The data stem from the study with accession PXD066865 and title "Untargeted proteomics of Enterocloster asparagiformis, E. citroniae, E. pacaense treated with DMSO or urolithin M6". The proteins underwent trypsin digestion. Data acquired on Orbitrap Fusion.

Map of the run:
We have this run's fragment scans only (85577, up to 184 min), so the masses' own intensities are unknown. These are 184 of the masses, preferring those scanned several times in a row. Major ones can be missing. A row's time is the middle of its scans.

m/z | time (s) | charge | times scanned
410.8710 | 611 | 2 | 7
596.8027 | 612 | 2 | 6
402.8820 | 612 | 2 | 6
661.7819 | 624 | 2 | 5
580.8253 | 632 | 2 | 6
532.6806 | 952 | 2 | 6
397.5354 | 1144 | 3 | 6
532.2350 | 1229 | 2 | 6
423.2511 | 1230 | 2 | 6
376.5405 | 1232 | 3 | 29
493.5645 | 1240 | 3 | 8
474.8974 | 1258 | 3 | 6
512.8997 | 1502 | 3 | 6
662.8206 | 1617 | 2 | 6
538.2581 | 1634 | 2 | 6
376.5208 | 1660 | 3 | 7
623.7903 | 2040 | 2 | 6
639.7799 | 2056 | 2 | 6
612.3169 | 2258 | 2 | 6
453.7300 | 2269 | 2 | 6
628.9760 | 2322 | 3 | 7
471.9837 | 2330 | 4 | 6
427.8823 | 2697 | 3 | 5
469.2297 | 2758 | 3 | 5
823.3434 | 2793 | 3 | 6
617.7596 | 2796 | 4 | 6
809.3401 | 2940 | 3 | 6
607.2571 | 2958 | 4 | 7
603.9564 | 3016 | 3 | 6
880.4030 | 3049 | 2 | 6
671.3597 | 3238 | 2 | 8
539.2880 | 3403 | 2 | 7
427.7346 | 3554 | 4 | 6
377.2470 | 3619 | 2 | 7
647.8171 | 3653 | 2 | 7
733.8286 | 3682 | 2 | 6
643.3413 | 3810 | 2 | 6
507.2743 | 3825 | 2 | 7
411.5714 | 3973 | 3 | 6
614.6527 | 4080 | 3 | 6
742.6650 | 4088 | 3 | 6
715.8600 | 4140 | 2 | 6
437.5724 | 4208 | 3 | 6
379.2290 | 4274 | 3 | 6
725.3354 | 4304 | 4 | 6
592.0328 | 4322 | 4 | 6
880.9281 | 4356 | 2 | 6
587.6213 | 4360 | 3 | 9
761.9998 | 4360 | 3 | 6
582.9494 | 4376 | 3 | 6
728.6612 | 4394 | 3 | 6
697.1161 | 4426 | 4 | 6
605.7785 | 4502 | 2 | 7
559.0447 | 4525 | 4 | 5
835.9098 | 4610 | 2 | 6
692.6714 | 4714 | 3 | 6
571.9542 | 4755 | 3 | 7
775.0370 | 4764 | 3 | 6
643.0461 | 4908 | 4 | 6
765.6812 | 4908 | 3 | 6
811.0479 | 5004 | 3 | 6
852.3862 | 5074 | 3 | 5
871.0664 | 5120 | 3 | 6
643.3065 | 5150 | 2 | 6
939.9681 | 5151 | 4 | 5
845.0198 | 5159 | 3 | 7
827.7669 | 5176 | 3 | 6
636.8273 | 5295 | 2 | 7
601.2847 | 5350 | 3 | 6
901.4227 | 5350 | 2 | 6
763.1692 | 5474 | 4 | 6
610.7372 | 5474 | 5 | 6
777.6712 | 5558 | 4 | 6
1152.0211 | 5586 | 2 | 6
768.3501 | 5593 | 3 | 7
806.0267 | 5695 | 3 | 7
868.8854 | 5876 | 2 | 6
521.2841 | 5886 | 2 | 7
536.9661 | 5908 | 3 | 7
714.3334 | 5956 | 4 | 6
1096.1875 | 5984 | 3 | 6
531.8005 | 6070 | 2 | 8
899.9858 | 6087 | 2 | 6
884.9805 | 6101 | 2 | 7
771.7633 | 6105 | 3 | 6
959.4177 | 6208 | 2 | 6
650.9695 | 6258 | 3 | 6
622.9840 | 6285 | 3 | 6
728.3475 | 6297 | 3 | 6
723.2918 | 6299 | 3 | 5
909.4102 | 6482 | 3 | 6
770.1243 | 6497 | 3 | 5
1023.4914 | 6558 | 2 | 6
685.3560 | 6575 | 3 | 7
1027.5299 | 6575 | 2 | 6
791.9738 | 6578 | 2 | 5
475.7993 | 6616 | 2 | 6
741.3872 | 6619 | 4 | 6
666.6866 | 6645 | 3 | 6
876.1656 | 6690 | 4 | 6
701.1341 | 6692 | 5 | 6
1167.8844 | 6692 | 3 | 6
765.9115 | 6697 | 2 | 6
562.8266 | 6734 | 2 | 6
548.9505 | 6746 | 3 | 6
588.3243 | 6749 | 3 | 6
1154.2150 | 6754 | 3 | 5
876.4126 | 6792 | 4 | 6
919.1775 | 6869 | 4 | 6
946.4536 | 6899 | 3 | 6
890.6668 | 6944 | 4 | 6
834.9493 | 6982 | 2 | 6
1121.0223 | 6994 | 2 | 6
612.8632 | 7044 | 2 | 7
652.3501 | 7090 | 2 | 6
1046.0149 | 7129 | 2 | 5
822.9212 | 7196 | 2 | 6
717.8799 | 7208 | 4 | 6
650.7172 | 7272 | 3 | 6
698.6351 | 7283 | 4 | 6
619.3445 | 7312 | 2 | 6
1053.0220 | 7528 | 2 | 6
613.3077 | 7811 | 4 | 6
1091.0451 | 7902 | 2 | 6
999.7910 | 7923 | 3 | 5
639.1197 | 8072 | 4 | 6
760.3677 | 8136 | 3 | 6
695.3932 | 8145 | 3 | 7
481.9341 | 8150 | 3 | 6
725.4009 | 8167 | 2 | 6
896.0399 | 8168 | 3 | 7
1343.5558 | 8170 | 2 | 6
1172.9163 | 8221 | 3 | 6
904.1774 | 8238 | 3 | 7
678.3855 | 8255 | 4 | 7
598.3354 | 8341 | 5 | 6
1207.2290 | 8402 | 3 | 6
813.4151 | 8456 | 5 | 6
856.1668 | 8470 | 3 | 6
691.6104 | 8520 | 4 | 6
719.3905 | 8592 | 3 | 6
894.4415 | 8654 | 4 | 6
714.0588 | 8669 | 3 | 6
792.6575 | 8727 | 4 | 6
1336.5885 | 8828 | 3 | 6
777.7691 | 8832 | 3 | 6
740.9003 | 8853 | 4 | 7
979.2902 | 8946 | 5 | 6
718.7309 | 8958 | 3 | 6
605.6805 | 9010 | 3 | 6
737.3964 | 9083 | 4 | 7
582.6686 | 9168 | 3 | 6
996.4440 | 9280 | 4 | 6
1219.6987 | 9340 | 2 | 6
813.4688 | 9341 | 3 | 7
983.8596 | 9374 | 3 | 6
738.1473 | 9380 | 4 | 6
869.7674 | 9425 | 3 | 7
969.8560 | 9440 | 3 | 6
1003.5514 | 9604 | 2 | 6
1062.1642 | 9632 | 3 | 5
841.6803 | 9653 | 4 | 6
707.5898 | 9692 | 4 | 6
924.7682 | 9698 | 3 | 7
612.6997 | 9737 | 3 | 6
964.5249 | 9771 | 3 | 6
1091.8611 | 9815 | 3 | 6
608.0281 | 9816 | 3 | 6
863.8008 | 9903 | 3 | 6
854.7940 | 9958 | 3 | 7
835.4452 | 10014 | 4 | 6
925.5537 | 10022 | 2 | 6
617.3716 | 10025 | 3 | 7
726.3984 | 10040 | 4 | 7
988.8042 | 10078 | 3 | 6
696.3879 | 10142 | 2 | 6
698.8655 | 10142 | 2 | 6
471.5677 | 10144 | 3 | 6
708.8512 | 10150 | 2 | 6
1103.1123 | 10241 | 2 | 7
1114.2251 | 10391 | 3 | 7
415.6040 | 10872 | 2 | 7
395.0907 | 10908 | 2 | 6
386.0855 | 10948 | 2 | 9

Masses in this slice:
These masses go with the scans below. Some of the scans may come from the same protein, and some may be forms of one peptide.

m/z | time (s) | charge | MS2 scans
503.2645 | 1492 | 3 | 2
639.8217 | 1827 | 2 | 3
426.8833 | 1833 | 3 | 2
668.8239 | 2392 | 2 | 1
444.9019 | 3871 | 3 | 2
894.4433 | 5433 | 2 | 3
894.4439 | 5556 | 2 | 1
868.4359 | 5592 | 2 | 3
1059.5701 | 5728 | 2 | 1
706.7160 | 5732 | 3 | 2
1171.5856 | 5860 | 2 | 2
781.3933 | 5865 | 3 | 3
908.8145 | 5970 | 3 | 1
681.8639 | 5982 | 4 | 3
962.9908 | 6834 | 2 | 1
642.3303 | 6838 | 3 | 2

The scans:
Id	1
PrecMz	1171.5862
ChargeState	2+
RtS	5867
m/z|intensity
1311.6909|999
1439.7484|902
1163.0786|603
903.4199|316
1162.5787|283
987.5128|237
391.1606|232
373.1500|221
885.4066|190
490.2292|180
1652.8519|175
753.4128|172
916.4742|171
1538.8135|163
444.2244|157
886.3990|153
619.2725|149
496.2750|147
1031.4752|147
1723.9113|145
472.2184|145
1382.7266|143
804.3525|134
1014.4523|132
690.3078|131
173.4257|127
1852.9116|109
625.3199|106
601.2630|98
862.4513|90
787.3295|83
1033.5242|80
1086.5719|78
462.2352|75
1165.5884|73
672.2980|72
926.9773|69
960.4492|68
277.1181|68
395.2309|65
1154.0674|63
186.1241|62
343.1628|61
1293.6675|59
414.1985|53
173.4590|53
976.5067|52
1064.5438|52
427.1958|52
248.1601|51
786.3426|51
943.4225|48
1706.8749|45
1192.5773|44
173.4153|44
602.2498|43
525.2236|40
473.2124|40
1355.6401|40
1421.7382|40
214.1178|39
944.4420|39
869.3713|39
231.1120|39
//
Suggested sequence: EFNVEANVGAPQVAYKETFTK
Conf.: very high
Fragment ions: {"248.1601": "y2", "395.2309": "y3", "496.2750": "y4", "625.3199": "y5", "753.4128": "y6", "916.4742": "y7", "987.5128": "y8", "1086.5719": "y9", "1311.6909": "y11", "1382.7266": "y12", "1439.7484": "y13", "1538.8135": "y14", "1652.8519": "y15", "1723.9113": "y16", "862.4513": "y16(2+)", "926.9773": "y17(2+)", "976.5067": "y18(2+)", "1033.5242": "y19(2+)", "277.1181": "b2", "391.1606": "b3", "490.2292": "b4", "619.2725": "b5", "690.3078": "b6", "804.3525": "b7", "903.4199": "b8", "960.4492": "b9", "1031.4752": "b10", "1293.6675": "y11-18", "1421.7382": "y13-18", "1706.8749": "y16-17", "373.1500": "b3-18", "472.2184": "b4-18", "601.2630": "b5-18", "602.2498": "b5-17", "672.2980": "b6-18", "786.3426": "b7-18", "787.3295": "b7-17", "885.4066": "b8-18", "886.3990": "b8-17", "943.4225": "b9-17", "1014.4523": "b10-17", "462.2352": "a4", "1162.5787": "precursor-18(2+)", "1163.0786": "precursor-17(2+)", "186.1241": "NV-28 internal", "214.1178": "NV internal", "343.1628": "NVE internal", "414.1985": "NVEA internal"}

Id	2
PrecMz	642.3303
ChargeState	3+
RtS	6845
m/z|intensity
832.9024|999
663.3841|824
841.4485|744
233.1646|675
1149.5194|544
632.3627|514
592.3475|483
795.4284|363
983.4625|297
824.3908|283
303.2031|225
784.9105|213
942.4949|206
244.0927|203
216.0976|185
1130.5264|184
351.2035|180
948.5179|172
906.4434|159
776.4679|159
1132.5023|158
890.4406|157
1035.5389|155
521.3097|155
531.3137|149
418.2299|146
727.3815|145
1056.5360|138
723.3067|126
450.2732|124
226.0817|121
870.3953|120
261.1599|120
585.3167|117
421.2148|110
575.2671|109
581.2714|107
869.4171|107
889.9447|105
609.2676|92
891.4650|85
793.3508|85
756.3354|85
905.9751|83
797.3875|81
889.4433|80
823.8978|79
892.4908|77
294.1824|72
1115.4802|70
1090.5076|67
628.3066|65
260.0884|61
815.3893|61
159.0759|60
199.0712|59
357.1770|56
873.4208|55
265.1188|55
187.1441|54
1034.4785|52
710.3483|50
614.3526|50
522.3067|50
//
Suggested sequence: NELDRVYSGDIAAAVGFK
Conf.: very high
Fragment ions: {"294.1824": "y2", "351.2035": "y3", "450.2732": "y4", "521.3097": "y5", "261.1599": "y5(2+)", "592.3475": "y6", "663.3841": "y7", "776.4679": "y8", "948.5179": "y10", "784.9105": "y15(2+)", "841.4485": "y16(2+)", "905.9751": "y17(2+)", "244.0927": "b2", "357.1770": "b3", "628.3066": "b5", "727.3815": "b6", "890.4406": "b7", "1149.5194": "b10", "575.2671": "b10(2+)", "889.9447": "b17(2+)", "226.0817": "b2-18", "710.3483": "b6-17", "873.4208": "b7-17", "1132.5023": "b10-17", "216.0976": "a2", "260.0884": "SGD internal"}

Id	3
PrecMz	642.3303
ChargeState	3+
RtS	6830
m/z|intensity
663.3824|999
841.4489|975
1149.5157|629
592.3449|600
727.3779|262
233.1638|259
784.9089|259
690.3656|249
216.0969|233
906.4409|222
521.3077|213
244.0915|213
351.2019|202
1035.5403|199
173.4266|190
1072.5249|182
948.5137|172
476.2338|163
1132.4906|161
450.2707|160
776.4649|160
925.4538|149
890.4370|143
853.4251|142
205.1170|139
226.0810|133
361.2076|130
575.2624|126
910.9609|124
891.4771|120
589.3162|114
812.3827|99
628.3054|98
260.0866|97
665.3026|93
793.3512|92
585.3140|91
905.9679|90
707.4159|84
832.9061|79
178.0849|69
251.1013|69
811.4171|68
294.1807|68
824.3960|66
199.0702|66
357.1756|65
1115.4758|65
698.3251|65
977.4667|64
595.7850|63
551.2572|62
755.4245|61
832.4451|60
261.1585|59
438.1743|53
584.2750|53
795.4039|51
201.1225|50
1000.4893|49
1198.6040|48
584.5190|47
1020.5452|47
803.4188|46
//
Same precursor as scan 2 and at about the same time. Recurring here: scan 2's y5(2+), y6, y7, y8, y10, y15(2+), y16(2+) and y17(2+).
Suggested sequence: NELDRVYSGDIAAAVGFK
Conf.: very high
Fragment ions: {"294.1807": "y2", "351.2019": "y3", "450.2707": "y4", "521.3077": "y5", "261.1585": "y5(2+)", "592.3449": "y6", "663.3824": "y7", "776.4649": "y8", "948.5137": "y10", "1035.5403": "y11", "1198.6040": "y12", "784.9089": "y15(2+)", "841.4489": "y16(2+)", "905.9679": "y17(2+)", "244.0915": "b2", "357.1756": "b3", "628.3054": "b5", "727.3779": "b6", "890.4370": "b7", "977.4667": "b8", "1149.5157": "b10", "575.2624": "b10(2+)", "832.4451": "y16-18(2+)", "226.0810": "b2-18", "1132.4906": "b10-17", "216.0969": "a2", "251.1013": "YS internal", "260.0866": "SGD internal"}

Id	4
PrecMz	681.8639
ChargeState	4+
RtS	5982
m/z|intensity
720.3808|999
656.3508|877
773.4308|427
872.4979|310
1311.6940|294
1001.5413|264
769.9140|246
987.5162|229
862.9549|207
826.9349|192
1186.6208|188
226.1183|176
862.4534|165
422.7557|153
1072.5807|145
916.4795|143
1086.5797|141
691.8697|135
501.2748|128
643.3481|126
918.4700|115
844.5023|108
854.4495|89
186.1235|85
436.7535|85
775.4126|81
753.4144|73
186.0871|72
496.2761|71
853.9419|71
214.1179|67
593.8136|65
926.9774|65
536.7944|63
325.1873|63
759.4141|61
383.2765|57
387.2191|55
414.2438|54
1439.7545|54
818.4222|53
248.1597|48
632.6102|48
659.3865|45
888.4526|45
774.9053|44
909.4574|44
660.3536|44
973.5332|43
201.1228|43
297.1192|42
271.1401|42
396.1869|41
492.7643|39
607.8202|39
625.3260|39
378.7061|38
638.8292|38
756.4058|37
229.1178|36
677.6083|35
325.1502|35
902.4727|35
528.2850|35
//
Against scan 1, the neutral mass is about 382.27 Da heavier. Shared peaks include that scan's y6, y7, y8, y9, y11, y13, y16(2+) and y17(2+). Moved by the same mass: that scan's b2 to 659.3865 (b5 here), b3 to 773.4308 (b6 here), b4 to 872.4979 (b7 here), b5 to 1001.5413 (b8 here), b6 to 1072.5807 (b9 here).
Suggested sequence: LLREFNVEANVGAPQVAYKETFTK
Conf.: very high
Fragment ions: {"248.1597": "y2", "496.2761": "y4", "753.4144": "y6", "916.4795": "y7", "987.5162": "y8", "1086.5797": "y9", "607.8202": "y10(2+)", "1311.6940": "y11", "656.3508": "y11(2+)", "691.8697": "y12(2+)", "1439.7545": "y13", "720.3808": "y13(2+)", "769.9140": "y14(2+)", "826.9349": "y15(2+)", "862.4534": "y16(2+)", "926.9774": "y17(2+)", "625.3260": "y22(4+)", "383.2765": "b3", "659.3865": "b5", "773.4308": "b6", "387.2191": "b6(2+)", "872.4979": "b7", "436.7535": "b7(2+)", "1001.5413": "b8", "501.2748": "b8(2+)", "1072.5807": "b9", "536.7944": "b9(2+)", "1186.6208": "b10", "593.8136": "b10(2+)", "643.3481": "b11(2+)", "818.4222": "y15-17(2+)", "853.9419": "y16-17(2+)", "918.4700": "y17-17(2+)", "756.4058": "b6-17", "378.7061": "b6-17(2+)", "492.7643": "b8-17(2+)", "528.2850": "b9-17(2+)", "844.5023": "a7", "677.6083": "precursor-17(4+)", "186.0871": "AN internal", "186.1235": "NV-28 internal", "201.1228": "VE-28 internal", "214.1179": "NV internal", "226.1183": "PQ internal", "229.1178": "VE internal", "271.1401": "NVG internal", "325.1873": "PQV internal", "854.4495": "y16-17(2+) 13C", "862.9549": "y16(2+) 13C"}

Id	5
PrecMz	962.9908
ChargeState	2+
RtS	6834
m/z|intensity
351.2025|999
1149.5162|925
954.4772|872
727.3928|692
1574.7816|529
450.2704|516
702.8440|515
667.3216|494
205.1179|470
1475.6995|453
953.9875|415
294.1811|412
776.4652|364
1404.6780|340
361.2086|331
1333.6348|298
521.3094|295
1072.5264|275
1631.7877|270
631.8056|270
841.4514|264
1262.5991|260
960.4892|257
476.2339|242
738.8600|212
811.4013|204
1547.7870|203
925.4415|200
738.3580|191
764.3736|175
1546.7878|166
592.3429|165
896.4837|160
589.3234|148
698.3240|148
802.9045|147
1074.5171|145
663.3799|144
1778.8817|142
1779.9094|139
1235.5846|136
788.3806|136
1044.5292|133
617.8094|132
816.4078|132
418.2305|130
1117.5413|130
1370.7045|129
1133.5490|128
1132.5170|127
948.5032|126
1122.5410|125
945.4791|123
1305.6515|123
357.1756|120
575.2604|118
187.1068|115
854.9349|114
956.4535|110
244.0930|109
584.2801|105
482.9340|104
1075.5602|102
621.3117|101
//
Same neutral mass as scan 2, at another charge and at about the same time. Shared peaks include scan 2's y3, y4, y5, y6, y7, y8, y10 and y16(2+).
Suggested sequence: NELDRVYSGDIAAAVGFK
Conf.: very high
Fragment ions: {"294.1811": "y2", "351.2025": "y3", "450.2704": "y4", "521.3094": "y5", "592.3429": "y6", "663.3799": "y7", "776.4652": "y8", "948.5032": "y10", "727.3928": "y14(2+)", "841.4514": "y16(2+)", "244.0930": "b2", "357.1756": "b3", "1149.5162": "b10", "575.2604": "b10(2+)", "1262.5991": "b11", "631.8056": "b11(2+)", "1333.6348": "b12", "667.3216": "b12(2+)", "1404.6780": "b13", "702.8440": "b13(2+)", "1475.6995": "b14", "738.3580": "b14(2+)", "1574.7816": "b15", "1631.7877": "b16", "816.4078": "b16(2+)", "1778.8817": "b17", "1546.7878": "a15", "953.9875": "precursor-18(2+)", "954.4772": "precursor-17(2+)", "738.8600": "b14(2+) 13C", "1547.7870": "a15 13C"}

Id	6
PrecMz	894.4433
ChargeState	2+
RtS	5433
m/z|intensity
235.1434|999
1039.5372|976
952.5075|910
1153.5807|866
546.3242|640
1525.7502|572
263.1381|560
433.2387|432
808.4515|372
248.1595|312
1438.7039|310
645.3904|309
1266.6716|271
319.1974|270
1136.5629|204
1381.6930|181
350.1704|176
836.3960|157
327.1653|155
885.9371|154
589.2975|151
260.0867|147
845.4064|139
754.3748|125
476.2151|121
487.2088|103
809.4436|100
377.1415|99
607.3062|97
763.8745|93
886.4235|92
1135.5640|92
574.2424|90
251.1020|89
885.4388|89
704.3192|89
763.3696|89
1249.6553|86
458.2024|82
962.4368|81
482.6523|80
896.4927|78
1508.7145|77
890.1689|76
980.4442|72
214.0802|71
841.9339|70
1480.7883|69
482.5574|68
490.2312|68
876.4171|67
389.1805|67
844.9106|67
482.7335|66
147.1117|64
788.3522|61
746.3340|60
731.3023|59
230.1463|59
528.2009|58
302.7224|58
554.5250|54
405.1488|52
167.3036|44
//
Suggested sequence: VYSGS[Formyl]LNSGSYVLNATK
Conf.: high
Fragment ions: {"147.1117": "y1", "248.1595": "y2", "319.1974": "y3", "433.2387": "y4", "546.3242": "y5", "645.3904": "y6", "808.4515": "y7", "952.5075": "y9", "1039.5372": "y10", "1153.5807": "y11", "1266.6716": "y12", "1381.6930": "y13", "1438.7039": "y14", "1525.7502": "y15", "763.3696": "y15(2+)", "844.9106": "y16(2+)", "263.1381": "b2", "350.1704": "b3", "980.4442": "b10", "230.1463": "y2-18", "1135.5640": "y11-18", "1136.5629": "y11-17", "1249.6553": "y12-17", "1508.7145": "y15-17", "754.3748": "y15-18(2+)", "836.3960": "y16-17(2+)", "389.1805": "b4-18", "235.1434": "a2", "885.4388": "precursor-18(2+)", "885.9371": "precursor-17(2+)", "251.1020": "YS internal", "260.0867": "SGS[Formyl] internal", "763.8745": "y15(2+) 13C"}

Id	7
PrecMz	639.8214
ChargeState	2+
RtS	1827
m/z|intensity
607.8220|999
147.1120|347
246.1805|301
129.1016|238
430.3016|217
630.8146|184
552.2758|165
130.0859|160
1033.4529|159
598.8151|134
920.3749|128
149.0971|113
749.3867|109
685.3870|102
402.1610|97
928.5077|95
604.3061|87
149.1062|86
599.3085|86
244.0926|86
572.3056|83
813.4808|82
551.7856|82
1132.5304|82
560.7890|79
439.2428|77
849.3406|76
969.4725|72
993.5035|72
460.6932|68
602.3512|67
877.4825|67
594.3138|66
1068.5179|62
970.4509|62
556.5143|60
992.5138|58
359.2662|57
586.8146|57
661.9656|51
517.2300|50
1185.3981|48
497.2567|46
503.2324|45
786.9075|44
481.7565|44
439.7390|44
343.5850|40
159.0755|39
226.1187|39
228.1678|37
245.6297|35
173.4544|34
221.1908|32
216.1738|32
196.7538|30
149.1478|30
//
Suggested sequence: ASQDKM[Oxidation]GDALVK
Conf.: very high
Fragment ions: {"147.1120": "y1", "246.1805": "y2", "359.2662": "y3", "430.3016": "y4", "602.3512": "y6", "749.3867": "y7", "877.4825": "y8", "439.2428": "y8(2+)", "992.5138": "y9", "560.7890": "y10(2+)", "604.3061": "y11(2+)", "159.0755": "b2", "402.1610": "b4", "849.3406": "b8", "920.3749": "b9", "460.6932": "b9(2+)", "1033.4529": "b10", "517.2300": "b10(2+)", "1132.5304": "b11", "129.1016": "y1-18", "130.0859": "y1-17", "685.3870": "y7-64", "813.4808": "y8-64", "928.5077": "y9-64", "551.7856": "y10-18(2+)", "552.2758": "y10-17(2+)", "572.3056": "y11-64(2+)", "607.8220": "precursor-64(2+)", "630.8146": "precursor-18(2+)", "244.0926": "QD internal"}

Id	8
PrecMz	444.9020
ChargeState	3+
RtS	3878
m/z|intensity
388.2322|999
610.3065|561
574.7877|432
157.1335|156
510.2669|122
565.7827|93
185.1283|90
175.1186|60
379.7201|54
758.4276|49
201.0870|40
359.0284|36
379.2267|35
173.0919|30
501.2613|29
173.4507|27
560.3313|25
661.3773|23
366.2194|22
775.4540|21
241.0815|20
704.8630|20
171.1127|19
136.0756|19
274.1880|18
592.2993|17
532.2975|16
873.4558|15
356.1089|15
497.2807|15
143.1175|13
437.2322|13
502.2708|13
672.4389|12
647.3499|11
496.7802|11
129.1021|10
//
Suggested sequence: LAEEDPTFRVR
Conf.: very high
Fragment ions: {"175.1186": "y1", "274.1880": "y2", "775.4540": "y6", "388.2322": "y6(2+)", "510.2669": "y8(2+)", "574.7877": "y9(2+)", "610.3065": "y10(2+)", "185.1283": "b2", "560.3313": "y4-17", "661.3773": "y5-17", "758.4276": "y6-17", "379.2267": "y6-18(2+)", "379.7201": "y6-17(2+)", "873.4558": "y7-17", "437.2322": "y7-17(2+)", "501.2613": "y8-18(2+)", "565.7827": "y9-18(2+)", "157.1335": "a2", "173.0919": "AE-28 internal", "201.0870": "AE internal"}

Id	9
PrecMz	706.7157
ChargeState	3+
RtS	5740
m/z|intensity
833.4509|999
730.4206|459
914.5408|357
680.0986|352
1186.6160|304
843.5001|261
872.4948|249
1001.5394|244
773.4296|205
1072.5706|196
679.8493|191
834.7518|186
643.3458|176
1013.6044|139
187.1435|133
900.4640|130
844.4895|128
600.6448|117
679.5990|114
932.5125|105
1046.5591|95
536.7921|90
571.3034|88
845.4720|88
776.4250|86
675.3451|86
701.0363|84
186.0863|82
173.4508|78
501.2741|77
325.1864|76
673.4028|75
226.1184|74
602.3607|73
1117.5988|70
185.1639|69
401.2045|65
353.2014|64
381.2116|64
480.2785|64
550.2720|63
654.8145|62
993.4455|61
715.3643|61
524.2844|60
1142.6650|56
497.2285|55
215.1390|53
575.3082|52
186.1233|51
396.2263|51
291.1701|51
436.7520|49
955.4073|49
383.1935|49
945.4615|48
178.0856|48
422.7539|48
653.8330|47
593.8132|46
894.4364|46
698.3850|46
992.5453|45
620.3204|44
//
Compared with scan 4, the neutral mass is about 606.30 Da lighter. The peaks in common include that scan's b7(2+), b8, b8(2+), b9, b9(2+), b10, b10(2+) and b11(2+). Moved by the same mass, divided by the ion's charge: that scan's y8 to 381.2116 (y3 here), y9 to 480.2785 (y4 here), y11(2+) to 353.2014 (y6(2+) here), y13 to 833.4509 (y8 here).
Suggested sequence: LLREFNVEANVGAPQVAYK
Conf.: very high
Fragment ions: {"381.2116": "y3", "480.2785": "y4", "353.2014": "y6(2+)", "776.4250": "y7", "833.4509": "y8", "932.5125": "y9", "1046.5591": "y10", "1117.5988": "y11", "773.4296": "b6", "872.4948": "b7", "436.7520": "b7(2+)", "1001.5394": "b8", "501.2741": "b8(2+)", "1072.5706": "b9", "536.7921": "b9(2+)", "1186.6160": "b10", "593.8132": "b10(2+)", "643.3458": "b11(2+)", "701.0363": "precursor-17(3+)", "186.0863": "AN internal", "226.1184": "PQ internal", "325.1864": "PQV internal"}

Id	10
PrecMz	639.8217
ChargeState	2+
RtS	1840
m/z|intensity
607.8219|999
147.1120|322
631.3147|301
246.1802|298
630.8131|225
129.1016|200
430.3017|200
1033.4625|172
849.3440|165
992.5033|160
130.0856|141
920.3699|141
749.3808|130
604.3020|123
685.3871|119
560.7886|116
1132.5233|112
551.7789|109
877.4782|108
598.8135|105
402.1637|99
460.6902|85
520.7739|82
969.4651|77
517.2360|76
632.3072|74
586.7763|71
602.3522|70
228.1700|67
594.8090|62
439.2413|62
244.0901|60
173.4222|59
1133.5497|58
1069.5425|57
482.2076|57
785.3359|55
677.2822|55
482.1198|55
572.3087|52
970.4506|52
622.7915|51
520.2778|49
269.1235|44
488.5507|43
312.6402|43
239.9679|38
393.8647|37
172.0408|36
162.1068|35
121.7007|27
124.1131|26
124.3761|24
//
Same precursor as scan 7 and at about the same time. Shared peaks include scan 7's y4, y6, y7, y8, y8(2+), y9, y10(2+) and y11(2+).
Suggested sequence: ASQDKM[Oxidation]GDALVK
Conf.: very high
Fragment ions: {"147.1120": "y1", "246.1802": "y2", "430.3017": "y4", "602.3522": "y6", "749.3808": "y7", "877.4782": "y8", "439.2413": "y8(2+)", "992.5033": "y9", "560.7886": "y10(2+)", "604.3020": "y11(2+)", "402.1637": "b4", "677.2822": "b6", "849.3440": "b8", "920.3699": "b9", "460.6902": "b9(2+)", "1033.4625": "b10", "517.2360": "b10(2+)", "1132.5233": "b11", "129.1016": "y1-18", "130.0856": "y1-17", "228.1700": "y2-18", "685.3871": "y7-64", "551.7789": "y10-18(2+)", "269.1235": "b3-18", "785.3359": "b8-64", "969.4651": "b10-64", "607.8219": "precursor-64(2+)", "630.8131": "precursor-18(2+)", "631.3147": "precursor-17(2+)", "244.0901": "QD internal"}

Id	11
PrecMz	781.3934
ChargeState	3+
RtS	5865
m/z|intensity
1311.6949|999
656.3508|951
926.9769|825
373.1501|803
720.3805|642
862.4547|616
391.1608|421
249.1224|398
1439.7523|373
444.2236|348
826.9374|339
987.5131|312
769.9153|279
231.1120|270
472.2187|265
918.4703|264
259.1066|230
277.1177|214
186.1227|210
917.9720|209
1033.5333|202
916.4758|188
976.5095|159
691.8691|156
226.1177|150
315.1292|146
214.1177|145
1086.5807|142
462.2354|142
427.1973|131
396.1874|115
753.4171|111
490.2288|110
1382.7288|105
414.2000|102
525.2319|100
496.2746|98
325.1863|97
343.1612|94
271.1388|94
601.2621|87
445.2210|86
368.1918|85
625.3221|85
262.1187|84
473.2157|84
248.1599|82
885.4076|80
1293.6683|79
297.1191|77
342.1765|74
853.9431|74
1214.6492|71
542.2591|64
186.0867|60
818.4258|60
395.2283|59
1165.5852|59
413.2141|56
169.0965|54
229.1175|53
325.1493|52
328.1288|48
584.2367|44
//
The same neutral mass as scan 1, in a different charge state and at about the same time. Shared peaks include scan 1's y9, y11, y12, y13, y16(2+), y17(2+), y18(2+) and y19(2+).
Suggested sequence: EFNVEANVGAPQVAYKETFTK
Conf.: very high
Fragment ions: {"248.1599": "y2", "395.2283": "y3", "496.2746": "y4", "625.3221": "y5", "753.4171": "y6", "916.4758": "y7", "987.5131": "y8", "1086.5807": "y9", "1214.6492": "y10", "1311.6949": "y11", "656.3508": "y11(2+)", "1382.7288": "y12", "691.8691": "y12(2+)", "1439.7523": "y13", "720.3805": "y13(2+)", "769.9153": "y14(2+)", "826.9374": "y15(2+)", "862.4547": "y16(2+)", "926.9769": "y17(2+)", "976.5095": "y18(2+)", "1033.5333": "y19(2+)", "277.1177": "b2", "391.1608": "b3", "490.2288": "b4", "818.4258": "y15-17(2+)", "853.9431": "y16-17(2+)", "917.9720": "y17-18(2+)", "918.4703": "y17-17(2+)", "259.1066": "b2-18", "373.1501": "b3-18", "472.2187": "b4-18", "601.2621": "b5-18", "885.4076": "b8-18", "249.1224": "a2", "462.2354": "a4", "169.0965": "AP internal", "186.0867": "AN internal", "186.1227": "NV-28 internal", "214.1177": "NV internal", "226.1177": "PQ internal", "229.1175": "VE internal", "262.1187": "FN internal", "271.1388": "NVG internal", "297.1191": "EAN-18 internal", "315.1292": "EAN internal", "325.1493": "NVE-18 internal", "325.1863": "PQV internal", "342.1765": "ANVG internal", "343.1612": "NVE internal", "414.2000": "NVEA internal"}

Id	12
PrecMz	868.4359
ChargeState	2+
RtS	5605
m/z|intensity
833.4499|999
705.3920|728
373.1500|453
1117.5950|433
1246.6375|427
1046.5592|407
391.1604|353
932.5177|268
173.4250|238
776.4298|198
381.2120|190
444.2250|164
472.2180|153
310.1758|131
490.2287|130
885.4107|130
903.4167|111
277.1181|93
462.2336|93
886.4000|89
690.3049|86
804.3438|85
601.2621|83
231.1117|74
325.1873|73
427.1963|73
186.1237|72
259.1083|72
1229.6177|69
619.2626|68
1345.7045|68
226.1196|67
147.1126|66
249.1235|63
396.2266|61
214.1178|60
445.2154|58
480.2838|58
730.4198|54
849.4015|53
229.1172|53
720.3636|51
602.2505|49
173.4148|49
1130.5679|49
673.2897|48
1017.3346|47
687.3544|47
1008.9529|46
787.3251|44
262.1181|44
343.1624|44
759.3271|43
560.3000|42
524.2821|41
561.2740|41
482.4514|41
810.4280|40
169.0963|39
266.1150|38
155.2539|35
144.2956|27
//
Compared with scan 9, this peptide measures about 382.27 Da lighter. Recurring here: scan 9's y3, y4, y7, y8, y9, y10 and y11. Moved by the same mass: that scan's b6 to 391.1604 (b3 here), b7 to 490.2287 (b4 here), b9 to 690.3049 (b6 here), b10 to 804.3438 (b7 here).
Suggested sequence: EFNVEANVGAPQVAYK
Conf.: very high
Fragment ions: {"147.1126": "y1", "310.1758": "y2", "381.2120": "y3", "480.2838": "y4", "705.3920": "y6", "776.4298": "y7", "833.4499": "y8", "932.5177": "y9", "1046.5592": "y10", "1117.5950": "y11", "1246.6375": "y12", "1345.7045": "y13", "277.1181": "b2", "391.1604": "b3", "490.2287": "b4", "690.3049": "b6", "804.3438": "b7", "903.4167": "b8", "1229.6177": "y12-17", "259.1083": "b2-18", "373.1500": "b3-18", "472.2180": "b4-18", "601.2621": "b5-18", "602.2505": "b5-17", "787.3251": "b7-17", "885.4107": "b8-18", "886.4000": "b8-17", "249.1235": "a2", "462.2336": "a4", "169.0963": "AP internal", "186.1237": "NV-28 internal", "214.1178": "NV internal", "226.1196": "PQ internal", "229.1172": "VE internal", "262.1181": "FN internal", "325.1873": "PQV internal", "343.1624": "NVE internal"}

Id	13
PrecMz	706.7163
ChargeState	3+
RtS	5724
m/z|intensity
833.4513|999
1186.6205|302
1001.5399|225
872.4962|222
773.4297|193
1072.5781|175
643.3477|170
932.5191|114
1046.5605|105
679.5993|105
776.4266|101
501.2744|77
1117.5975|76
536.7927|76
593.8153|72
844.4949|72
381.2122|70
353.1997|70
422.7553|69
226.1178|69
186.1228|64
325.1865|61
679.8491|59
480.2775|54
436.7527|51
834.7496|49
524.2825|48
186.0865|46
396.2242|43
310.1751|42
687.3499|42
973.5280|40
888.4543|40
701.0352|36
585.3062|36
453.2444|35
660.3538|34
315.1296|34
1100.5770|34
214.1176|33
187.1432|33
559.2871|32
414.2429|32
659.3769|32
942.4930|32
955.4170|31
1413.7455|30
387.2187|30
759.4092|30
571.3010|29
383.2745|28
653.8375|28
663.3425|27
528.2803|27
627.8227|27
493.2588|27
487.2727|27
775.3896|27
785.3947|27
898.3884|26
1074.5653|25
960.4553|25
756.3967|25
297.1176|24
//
Same precursor as scan 9 and at about the same time. The peaks in common include that scan's y3, y4, y6(2+), y7, y8, y9, y10 and y11.
Suggested sequence: LLREFNVEANVGAPQVAYK
Conf.: very high
Fragment ions: {"310.1751": "y2", "381.2122": "y3", "480.2775": "y4", "353.1997": "y6(2+)", "776.4266": "y7", "833.4513": "y8", "932.5191": "y9", "1046.5605": "y10", "1117.5975": "y11", "383.2745": "b3", "773.4297": "b6", "387.2187": "b6(2+)", "872.4962": "b7", "436.7527": "b7(2+)", "1001.5399": "b8", "501.2744": "b8(2+)", "1072.5781": "b9", "536.7927": "b9(2+)", "1186.6205": "b10", "593.8153": "b10(2+)", "643.3477": "b11(2+)", "1413.7455": "b13", "759.4092": "y7-17", "1100.5770": "y11-17", "756.3967": "b6-17", "528.2803": "b9-17(2+)", "585.3062": "b10-17(2+)", "663.3425": "b12-17(2+)", "701.0352": "precursor-17(3+)", "186.0865": "AN internal", "186.1228": "NV-28 internal", "214.1176": "NV internal", "226.1178": "PQ internal", "297.1176": "EAN-18 internal", "315.1296": "EAN internal", "325.1865": "PQV internal", "396.2242": "APQV internal", "559.2871": "PQVAY internal"}

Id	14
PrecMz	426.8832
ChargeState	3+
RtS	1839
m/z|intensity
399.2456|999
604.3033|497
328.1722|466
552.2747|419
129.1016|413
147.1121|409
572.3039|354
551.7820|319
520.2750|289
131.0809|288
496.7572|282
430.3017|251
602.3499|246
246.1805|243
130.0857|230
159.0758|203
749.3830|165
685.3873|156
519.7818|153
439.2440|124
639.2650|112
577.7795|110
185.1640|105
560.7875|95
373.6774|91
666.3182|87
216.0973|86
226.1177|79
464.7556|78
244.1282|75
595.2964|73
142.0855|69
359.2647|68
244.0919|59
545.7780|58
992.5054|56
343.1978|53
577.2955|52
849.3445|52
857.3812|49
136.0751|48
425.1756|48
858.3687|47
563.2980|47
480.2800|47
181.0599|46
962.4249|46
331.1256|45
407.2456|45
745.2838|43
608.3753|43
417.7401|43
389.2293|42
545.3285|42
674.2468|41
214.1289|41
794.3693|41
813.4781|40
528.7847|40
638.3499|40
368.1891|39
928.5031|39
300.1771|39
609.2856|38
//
Same neutral mass as scan 7, in a different charge state and at about the same time. The peaks in common include scan 7's y3, y4, y6, y7, y8(2+), y9, y10(2+) and y11(2+).
Suggested sequence: ASQDKM[Oxidation]GDALVK
Conf.: very high
Fragment ions: {"147.1121": "y1", "246.1805": "y2", "359.2647": "y3", "430.3017": "y4", "545.3285": "y5", "602.3499": "y6", "749.3830": "y7", "439.2440": "y8(2+)", "992.5054": "y9", "496.7572": "y9(2+)", "560.7875": "y10(2+)", "604.3033": "y11(2+)", "159.0758": "b2", "849.3445": "b8", "425.1756": "b8(2+)", "129.1016": "y1-18", "130.0857": "y1-17", "685.3873": "y7-64", "813.4781": "y8-64", "407.2456": "y8-64(2+)", "928.5031": "y9-64", "464.7556": "y9-64(2+)", "528.7847": "y10-64(2+)", "551.7820": "y10-18(2+)", "552.2747": "y10-17(2+)", "572.3039": "y11-64(2+)", "595.2964": "y11-18(2+)", "131.0809": "a2", "216.0973": "SQ internal", "244.0919": "QD internal", "244.1282": "DK internal", "331.1256": "SQD internal"}

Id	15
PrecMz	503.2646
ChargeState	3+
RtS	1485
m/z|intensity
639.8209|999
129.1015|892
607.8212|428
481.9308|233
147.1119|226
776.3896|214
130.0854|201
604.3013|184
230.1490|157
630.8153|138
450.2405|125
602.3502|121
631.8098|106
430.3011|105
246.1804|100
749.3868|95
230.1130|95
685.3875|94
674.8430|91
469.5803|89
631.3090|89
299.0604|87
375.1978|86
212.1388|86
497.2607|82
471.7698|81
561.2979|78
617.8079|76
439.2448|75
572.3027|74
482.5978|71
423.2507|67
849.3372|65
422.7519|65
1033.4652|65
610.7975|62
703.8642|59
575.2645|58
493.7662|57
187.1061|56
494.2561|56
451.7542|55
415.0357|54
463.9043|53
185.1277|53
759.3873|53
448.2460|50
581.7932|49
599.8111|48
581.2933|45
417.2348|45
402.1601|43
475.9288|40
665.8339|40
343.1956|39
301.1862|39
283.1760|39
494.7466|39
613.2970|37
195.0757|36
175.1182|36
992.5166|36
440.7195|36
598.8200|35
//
Against scan 10, the neutral mass is about 229.14 Da heavier. Recurring here: scan 10's y1, y2, y4, y6, y7, y8(2+), y9 and y11(2+). Moved by the same mass, divided by the ion's charge: scan 10's b4 to 631.3090 (b6 here), b9(2+) to 575.2645 (b11(2+) here), b10(2+) to 631.8098 (b12(2+) here).
Suggested sequence: TKASQDKM[Oxidation]GDALVK
Conf.: very high
Fragment ions: {"147.1119": "y1", "246.1804": "y2", "430.3011": "y4", "602.3502": "y6", "749.3868": "y7", "375.1978": "y7(2+)", "439.2448": "y8(2+)", "992.5166": "y9", "604.3013": "y11(2+)", "639.8209": "y12(2+)", "703.8642": "y13(2+)", "469.5803": "y13(3+)", "230.1490": "b2", "301.1862": "b3", "631.3090": "b6", "759.3873": "b7", "575.2645": "b11(2+)", "631.8098": "b12(2+)", "129.1015": "y1-18", "130.0854": "y1-17", "685.3875": "y7-64", "343.1956": "y7-64(2+)", "572.3027": "y11-64(2+)", "607.8212": "y12-64(2+)", "630.8153": "y12-18(2+)", "212.1388": "b2-18", "283.1760": "b3-18", "613.2970": "b6-18", "481.9308": "precursor-64(3+)", "497.2607": "precursor-18(3+)", "185.1277": "AL internal", "402.1601": "ASQD internal"}

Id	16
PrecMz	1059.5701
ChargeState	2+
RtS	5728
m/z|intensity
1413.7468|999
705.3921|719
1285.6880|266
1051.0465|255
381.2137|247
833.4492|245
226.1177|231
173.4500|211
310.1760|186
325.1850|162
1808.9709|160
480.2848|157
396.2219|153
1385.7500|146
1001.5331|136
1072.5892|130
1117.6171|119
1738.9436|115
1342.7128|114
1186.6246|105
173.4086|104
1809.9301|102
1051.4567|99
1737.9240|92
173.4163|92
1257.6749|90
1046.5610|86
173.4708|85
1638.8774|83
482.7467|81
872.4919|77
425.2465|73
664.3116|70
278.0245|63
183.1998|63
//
The same neutral mass as scan 9, at another charge and at about the same time. Shared peaks include that scan's b8, b9, b10, y3, y4, y8, y10 and y11.
Suggested sequence: LLREFNVEANVGAPQVAYK
Conf.: very high
Fragment ions: {"310.1760": "y2", "381.2137": "y3", "480.2848": "y4", "705.3921": "y6", "833.4492": "y8", "1046.5610": "y10", "1117.6171": "y11", "872.4919": "b7", "1001.5331": "b8", "1072.5892": "b9", "1186.6246": "b10", "1285.6880": "b11", "1342.7128": "b12", "1413.7468": "b13", "1638.8774": "b15", "1737.9240": "b16", "1808.9709": "b17", "1385.7500": "a13", "1051.0465": "precursor-17(2+)", "226.1177": "PQ internal", "325.1850": "PQV internal", "396.2219": "APQV internal"}

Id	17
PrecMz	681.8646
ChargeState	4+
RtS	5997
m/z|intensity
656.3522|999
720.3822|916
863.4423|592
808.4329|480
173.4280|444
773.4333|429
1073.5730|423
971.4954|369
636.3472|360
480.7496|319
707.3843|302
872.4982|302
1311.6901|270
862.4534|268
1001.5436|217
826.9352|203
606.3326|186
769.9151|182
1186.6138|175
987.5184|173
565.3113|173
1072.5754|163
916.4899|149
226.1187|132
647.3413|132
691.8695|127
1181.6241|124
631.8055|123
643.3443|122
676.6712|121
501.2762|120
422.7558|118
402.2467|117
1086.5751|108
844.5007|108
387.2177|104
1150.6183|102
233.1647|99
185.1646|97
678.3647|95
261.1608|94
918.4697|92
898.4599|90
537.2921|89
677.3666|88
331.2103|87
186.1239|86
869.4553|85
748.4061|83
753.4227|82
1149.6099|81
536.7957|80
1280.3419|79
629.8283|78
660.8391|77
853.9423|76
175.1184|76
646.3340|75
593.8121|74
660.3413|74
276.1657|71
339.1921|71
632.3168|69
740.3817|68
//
The same precursor as scan 4 and at about the same time. Recurring here: scan 4's y9, y11, y11(2+), y12(2+), y13(2+), y14(2+), y15(2+) and y16(2+).
Suggested sequence: LLREFNVEANVGAPQVAYKETFTK
Conf.: very high
Fragment ions: {"753.4227": "y6", "916.4899": "y7", "987.5184": "y8", "1086.5751": "y9", "1311.6901": "y11", "656.3522": "y11(2+)", "691.8695": "y12(2+)", "720.3822": "y13(2+)", "769.9151": "y14(2+)", "826.9352": "y15(2+)", "862.4534": "y16(2+)", "773.4333": "b6", "387.2177": "b6(2+)", "872.4982": "b7", "1001.5436": "b8", "501.2762": "b8(2+)", "1072.5754": "b9", "536.7957": "b9(2+)", "1186.6138": "b10", "593.8121": "b10(2+)", "643.3443": "b11(2+)", "707.3843": "b13(2+)", "869.4553": "b16(2+)", "898.4599": "y7-18", "647.3413": "y11-18(2+)", "853.9423": "y16-17(2+)", "918.4697": "y17-17(2+)", "844.5007": "a7", "677.3666": "precursor-18(4+)", "226.1187": "PQ internal", "537.2921": "b9(2+) 13C"}

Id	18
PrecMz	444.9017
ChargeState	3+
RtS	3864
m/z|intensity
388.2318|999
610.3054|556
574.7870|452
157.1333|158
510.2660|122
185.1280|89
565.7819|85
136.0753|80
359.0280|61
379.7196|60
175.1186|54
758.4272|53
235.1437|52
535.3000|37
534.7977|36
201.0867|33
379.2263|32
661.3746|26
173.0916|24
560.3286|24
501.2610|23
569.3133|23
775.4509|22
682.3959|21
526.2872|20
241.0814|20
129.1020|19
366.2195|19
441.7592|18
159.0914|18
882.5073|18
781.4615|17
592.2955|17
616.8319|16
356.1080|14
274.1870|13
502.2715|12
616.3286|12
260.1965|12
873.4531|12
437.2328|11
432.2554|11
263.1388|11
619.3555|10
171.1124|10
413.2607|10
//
Same precursor as scan 8 and at about the same time. The peaks in common include scan 8's b2, y1, y2, y6, y6(2+), y8(2+), y9(2+) and y10(2+).
Suggested sequence: LAEEDPTFRVR
Conf.: very high
Fragment ions: {"175.1186": "y1", "274.1870": "y2", "775.4509": "y6", "388.2318": "y6(2+)", "510.2660": "y8(2+)", "574.7870": "y9(2+)", "610.3054": "y10(2+)", "185.1280": "b2", "413.2607": "y3-17", "560.3286": "y4-17", "661.3746": "y5-17", "758.4272": "y6-17", "379.2263": "y6-18(2+)", "379.7196": "y6-17(2+)", "873.4531": "y7-17", "437.2328": "y7-17(2+)", "501.2610": "y8-18(2+)", "565.7819": "y9-18(2+)", "157.1333": "a2", "173.0916": "AE-28 internal", "201.0867": "AE internal"}

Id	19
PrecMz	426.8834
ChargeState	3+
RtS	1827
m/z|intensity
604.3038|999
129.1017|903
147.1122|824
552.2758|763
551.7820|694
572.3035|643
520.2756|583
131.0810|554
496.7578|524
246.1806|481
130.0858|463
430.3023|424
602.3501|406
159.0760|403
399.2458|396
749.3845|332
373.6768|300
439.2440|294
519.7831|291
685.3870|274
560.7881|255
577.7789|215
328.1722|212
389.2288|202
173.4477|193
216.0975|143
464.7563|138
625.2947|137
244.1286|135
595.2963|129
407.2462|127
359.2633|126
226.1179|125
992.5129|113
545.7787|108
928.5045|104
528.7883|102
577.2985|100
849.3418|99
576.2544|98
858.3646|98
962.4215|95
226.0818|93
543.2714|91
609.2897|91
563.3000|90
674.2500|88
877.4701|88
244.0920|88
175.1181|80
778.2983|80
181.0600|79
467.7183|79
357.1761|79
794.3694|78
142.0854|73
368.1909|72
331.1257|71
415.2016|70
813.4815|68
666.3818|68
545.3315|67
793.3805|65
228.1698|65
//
The same neutral mass as scan 7, in a different charge state and at about the same time. Recurring here: that scan's y4, y6, y7, y8, y8(2+), y9, y10(2+) and y11(2+).
Suggested sequence: ASQDKM[Oxidation]GDALVK
Conf.: very high
Fragment ions: {"147.1122": "y1", "246.1806": "y2", "359.2633": "y3", "430.3023": "y4", "545.3315": "y5", "602.3501": "y6", "749.3845": "y7", "877.4701": "y8", "439.2440": "y8(2+)", "992.5129": "y9", "496.7578": "y9(2+)", "560.7881": "y10(2+)", "604.3038": "y11(2+)", "159.0760": "b2", "849.3418": "b8", "129.1017": "y1-18", "130.0858": "y1-17", "228.1698": "y2-18", "685.3870": "y7-64", "813.4815": "y8-64", "407.2462": "y8-64(2+)", "928.5045": "y9-64", "464.7563": "y9-64(2+)", "528.7883": "y10-64(2+)", "551.7820": "y10-18(2+)", "552.2758": "y10-17(2+)", "572.3035": "y11-64(2+)", "595.2963": "y11-18(2+)", "131.0810": "a2", "216.0975": "SQ internal", "244.0920": "QD internal", "244.1286": "DK internal", "331.1257": "SQD internal", "357.1761": "GDAL internal"}

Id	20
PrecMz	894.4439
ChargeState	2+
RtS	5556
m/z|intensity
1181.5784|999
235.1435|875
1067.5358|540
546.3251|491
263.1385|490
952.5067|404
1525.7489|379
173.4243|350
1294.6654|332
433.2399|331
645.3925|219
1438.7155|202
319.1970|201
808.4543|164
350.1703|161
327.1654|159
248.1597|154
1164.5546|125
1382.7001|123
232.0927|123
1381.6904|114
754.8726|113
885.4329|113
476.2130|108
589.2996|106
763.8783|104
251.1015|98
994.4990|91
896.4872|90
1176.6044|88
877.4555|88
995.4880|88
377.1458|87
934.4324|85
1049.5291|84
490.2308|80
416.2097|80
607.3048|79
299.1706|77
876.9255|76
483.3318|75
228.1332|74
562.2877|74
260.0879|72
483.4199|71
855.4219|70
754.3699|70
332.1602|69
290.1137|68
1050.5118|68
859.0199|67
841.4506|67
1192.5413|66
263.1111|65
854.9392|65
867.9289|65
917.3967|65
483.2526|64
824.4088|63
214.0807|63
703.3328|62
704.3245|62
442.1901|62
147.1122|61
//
The same precursor as scan 6, but 2 min later. A modification may sit on another residue here, which would move the fragments between the two sites. The peaks in common include scan 6's y4, y5, y6, y7, y9, y13, y14 and y15.
Suggested sequence: VYSGSLNS[Formyl]GSYVLNATK
Conf.: high
Fragment ions: {"147.1122": "y1", "248.1597": "y2", "319.1970": "y3", "433.2399": "y4", "546.3251": "y5", "645.3925": "y6", "808.4543": "y7", "952.5067": "y9", "1067.5358": "y10", "1181.5784": "y11", "1294.6654": "y12", "1381.6904": "y13", "1438.7155": "y14", "1525.7489": "y15", "263.1385": "b2", "350.1703": "b3", "607.3048": "b6", "416.2097": "y4-17", "1049.5291": "y10-18", "1050.5118": "y10-17", "1164.5546": "y11-17", "754.3699": "y15-18(2+)", "332.1602": "b3-18", "476.2130": "b5-18", "589.2996": "b6-18", "703.3328": "b7-18", "704.3245": "b7-17", "235.1435": "a2", "885.4329": "precursor-18(2+)", "214.0807": "SGS-18 internal", "228.1332": "LN internal", "232.0927": "SGS internal", "251.1015": "YS internal", "260.0879": "S[Formyl]GS internal", "299.1706": "LNA internal", "754.8726": "y15-18(2+) 13C", "1382.7001": "y13 13C"}

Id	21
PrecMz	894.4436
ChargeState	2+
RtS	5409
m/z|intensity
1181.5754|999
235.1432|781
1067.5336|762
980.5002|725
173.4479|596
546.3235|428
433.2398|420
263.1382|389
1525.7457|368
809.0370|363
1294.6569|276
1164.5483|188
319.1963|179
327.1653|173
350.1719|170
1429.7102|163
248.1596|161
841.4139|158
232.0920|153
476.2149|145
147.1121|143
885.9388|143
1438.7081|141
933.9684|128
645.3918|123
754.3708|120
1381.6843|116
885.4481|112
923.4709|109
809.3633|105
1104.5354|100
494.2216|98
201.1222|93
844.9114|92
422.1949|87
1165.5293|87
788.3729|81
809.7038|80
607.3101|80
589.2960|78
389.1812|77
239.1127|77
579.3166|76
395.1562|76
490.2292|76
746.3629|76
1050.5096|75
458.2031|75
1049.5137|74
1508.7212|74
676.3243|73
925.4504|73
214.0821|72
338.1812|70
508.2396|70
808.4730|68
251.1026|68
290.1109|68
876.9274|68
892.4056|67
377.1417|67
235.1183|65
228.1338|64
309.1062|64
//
The same precursor as scan 6 and at about the same time. A modification may sit on another residue here, which would move the fragments between the two sites. Shared peaks include that scan's y3, y4, y5, y6, y13, y14, y15 and y16(2+).
Suggested sequence: VYSGSLNSGS[Formyl]YVLNATK
Conf.: high
Fragment ions: {"147.1121": "y1", "248.1596": "y2", "319.1963": "y3", "433.2398": "y4", "546.3235": "y5", "645.3918": "y6", "923.4709": "y8", "980.5002": "y9", "1067.5336": "y10", "1181.5754": "y11", "1294.6569": "y12", "1381.6843": "y13", "1438.7081": "y14", "1525.7457": "y15", "844.9114": "y16(2+)", "263.1382": "b2", "350.1719": "b3", "494.2216": "b5", "607.3101": "b6", "1049.5137": "y10-18", "1050.5096": "y10-17", "1164.5483": "y11-17", "1508.7212": "y15-17", "754.3708": "y15-18(2+)", "389.1812": "b4-18", "476.2149": "b5-18", "589.2960": "b6-18", "235.1432": "a2", "201.1222": "SL internal", "214.0821": "SGS-18 internal", "228.1338": "LN internal", "232.0920": "SGS internal", "251.1026": "YS internal", "395.1562": "YSGS internal"}

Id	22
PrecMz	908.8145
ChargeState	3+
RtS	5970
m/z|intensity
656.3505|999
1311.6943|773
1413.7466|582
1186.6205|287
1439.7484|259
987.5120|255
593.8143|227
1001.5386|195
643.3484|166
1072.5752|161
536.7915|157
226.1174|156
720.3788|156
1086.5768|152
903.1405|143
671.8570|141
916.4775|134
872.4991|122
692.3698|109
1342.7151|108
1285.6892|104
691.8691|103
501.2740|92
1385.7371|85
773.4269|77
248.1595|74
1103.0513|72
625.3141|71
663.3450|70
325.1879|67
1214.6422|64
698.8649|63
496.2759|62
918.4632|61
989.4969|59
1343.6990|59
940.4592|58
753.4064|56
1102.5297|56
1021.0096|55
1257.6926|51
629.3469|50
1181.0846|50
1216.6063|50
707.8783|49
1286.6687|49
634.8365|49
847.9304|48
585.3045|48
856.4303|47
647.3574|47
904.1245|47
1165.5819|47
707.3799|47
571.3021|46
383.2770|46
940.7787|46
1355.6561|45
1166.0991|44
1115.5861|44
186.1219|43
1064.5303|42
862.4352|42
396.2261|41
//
The same neutral mass as scan 4, in a different charge state and at about the same time. The peaks in common include that scan's y7, y8, y9, y11, y11(2+), y12(2+), y13 and y13(2+).
Suggested sequence: LLREFNVEANVGAPQVAYKETFTK
Conf.: very high
Fragment ions: {"248.1595": "y2", "496.2759": "y4", "625.3141": "y5", "753.4064": "y6", "916.4775": "y7", "987.5120": "y8", "1086.5768": "y9", "1214.6422": "y10", "1311.6943": "y11", "656.3505": "y11(2+)", "691.8691": "y12(2+)", "1439.7484": "y13", "720.3788": "y13(2+)", "383.2770": "b3", "773.4269": "b6", "872.4991": "b7", "1001.5386": "b8", "501.2740": "b8(2+)", "1072.5752": "b9", "536.7915": "b9(2+)", "1186.6205": "b10", "593.8143": "b10(2+)", "1285.6892": "b11", "643.3484": "b11(2+)", "1342.7151": "b12", "671.8570": "b12(2+)", "1413.7466": "b13", "707.3799": "b13(2+)", "918.4632": "y17-17(2+)", "585.3045": "b10-17(2+)", "634.8365": "b11-17(2+)", "663.3450": "b12-17(2+)", "698.8649": "b13-17(2+)", "1257.6926": "a11", "903.1405": "precursor-17(3+)", "226.1174": "PQ internal", "325.1879": "PQV internal", "396.2261": "APQV internal", "692.3698": "y12(2+) 13C", "707.8783": "b13(2+) 13C"}

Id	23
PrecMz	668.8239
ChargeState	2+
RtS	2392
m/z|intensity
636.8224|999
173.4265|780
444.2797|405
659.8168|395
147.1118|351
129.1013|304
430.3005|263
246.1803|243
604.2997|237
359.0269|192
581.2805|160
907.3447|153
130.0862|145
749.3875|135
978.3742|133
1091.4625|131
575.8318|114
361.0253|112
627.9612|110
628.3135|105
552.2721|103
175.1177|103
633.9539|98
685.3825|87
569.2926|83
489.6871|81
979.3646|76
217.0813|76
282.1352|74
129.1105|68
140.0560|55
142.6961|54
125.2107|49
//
Suggested sequence: not identified

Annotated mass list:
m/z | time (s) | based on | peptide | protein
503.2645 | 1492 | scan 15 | TKASQDKM[Oxidation]GDALVK | fusA
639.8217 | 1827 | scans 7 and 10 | ASQDKM[Oxidation]GDALVK | fusA
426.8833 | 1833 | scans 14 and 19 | ASQDKM[Oxidation]GDALVK | fusA
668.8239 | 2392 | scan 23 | not assigned | -
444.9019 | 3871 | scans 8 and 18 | LAEEDPTFRVR | fusA
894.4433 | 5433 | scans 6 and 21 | VYSGS[Formyl]LNSGSYVLNATK | fusA
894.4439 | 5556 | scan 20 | VYSGSLNS[Formyl]GSYVLNATK | fusA
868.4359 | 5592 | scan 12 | EFNVEANVGAPQVAYK | fusA
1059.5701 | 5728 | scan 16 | LLREFNVEANVGAPQVAYK | fusA
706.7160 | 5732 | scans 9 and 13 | LLREFNVEANVGAPQVAYK | fusA
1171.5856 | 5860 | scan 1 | EFNVEANVGAPQVAYKETFTK | fusA
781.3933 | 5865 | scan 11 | EFNVEANVGAPQVAYKETFTK | fusA
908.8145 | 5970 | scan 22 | LLREFNVEANVGAPQVAYKETFTK | fusA
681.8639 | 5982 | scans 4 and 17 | LLREFNVEANVGAPQVAYKETFTK | fusA
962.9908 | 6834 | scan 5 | NELDRVYSGDIAAAVGFK | fusA
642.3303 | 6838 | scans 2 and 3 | NELDRVYSGDIAAAVGFK | fusA

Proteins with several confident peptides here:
- Scans 1, 2, 3, 4, 5, 6, 7, 8, 9, 10, 11, 12, 13, 14, 15, 16, 17, 18, 19, 20, 21 and 22: 9 peptides of Elongation factor G (fusA, A0A3E2VS62, Enterocloster citroniae). These scans cover residues 341-357, 375-392, 427-451 and 476-499 of its 705 residues.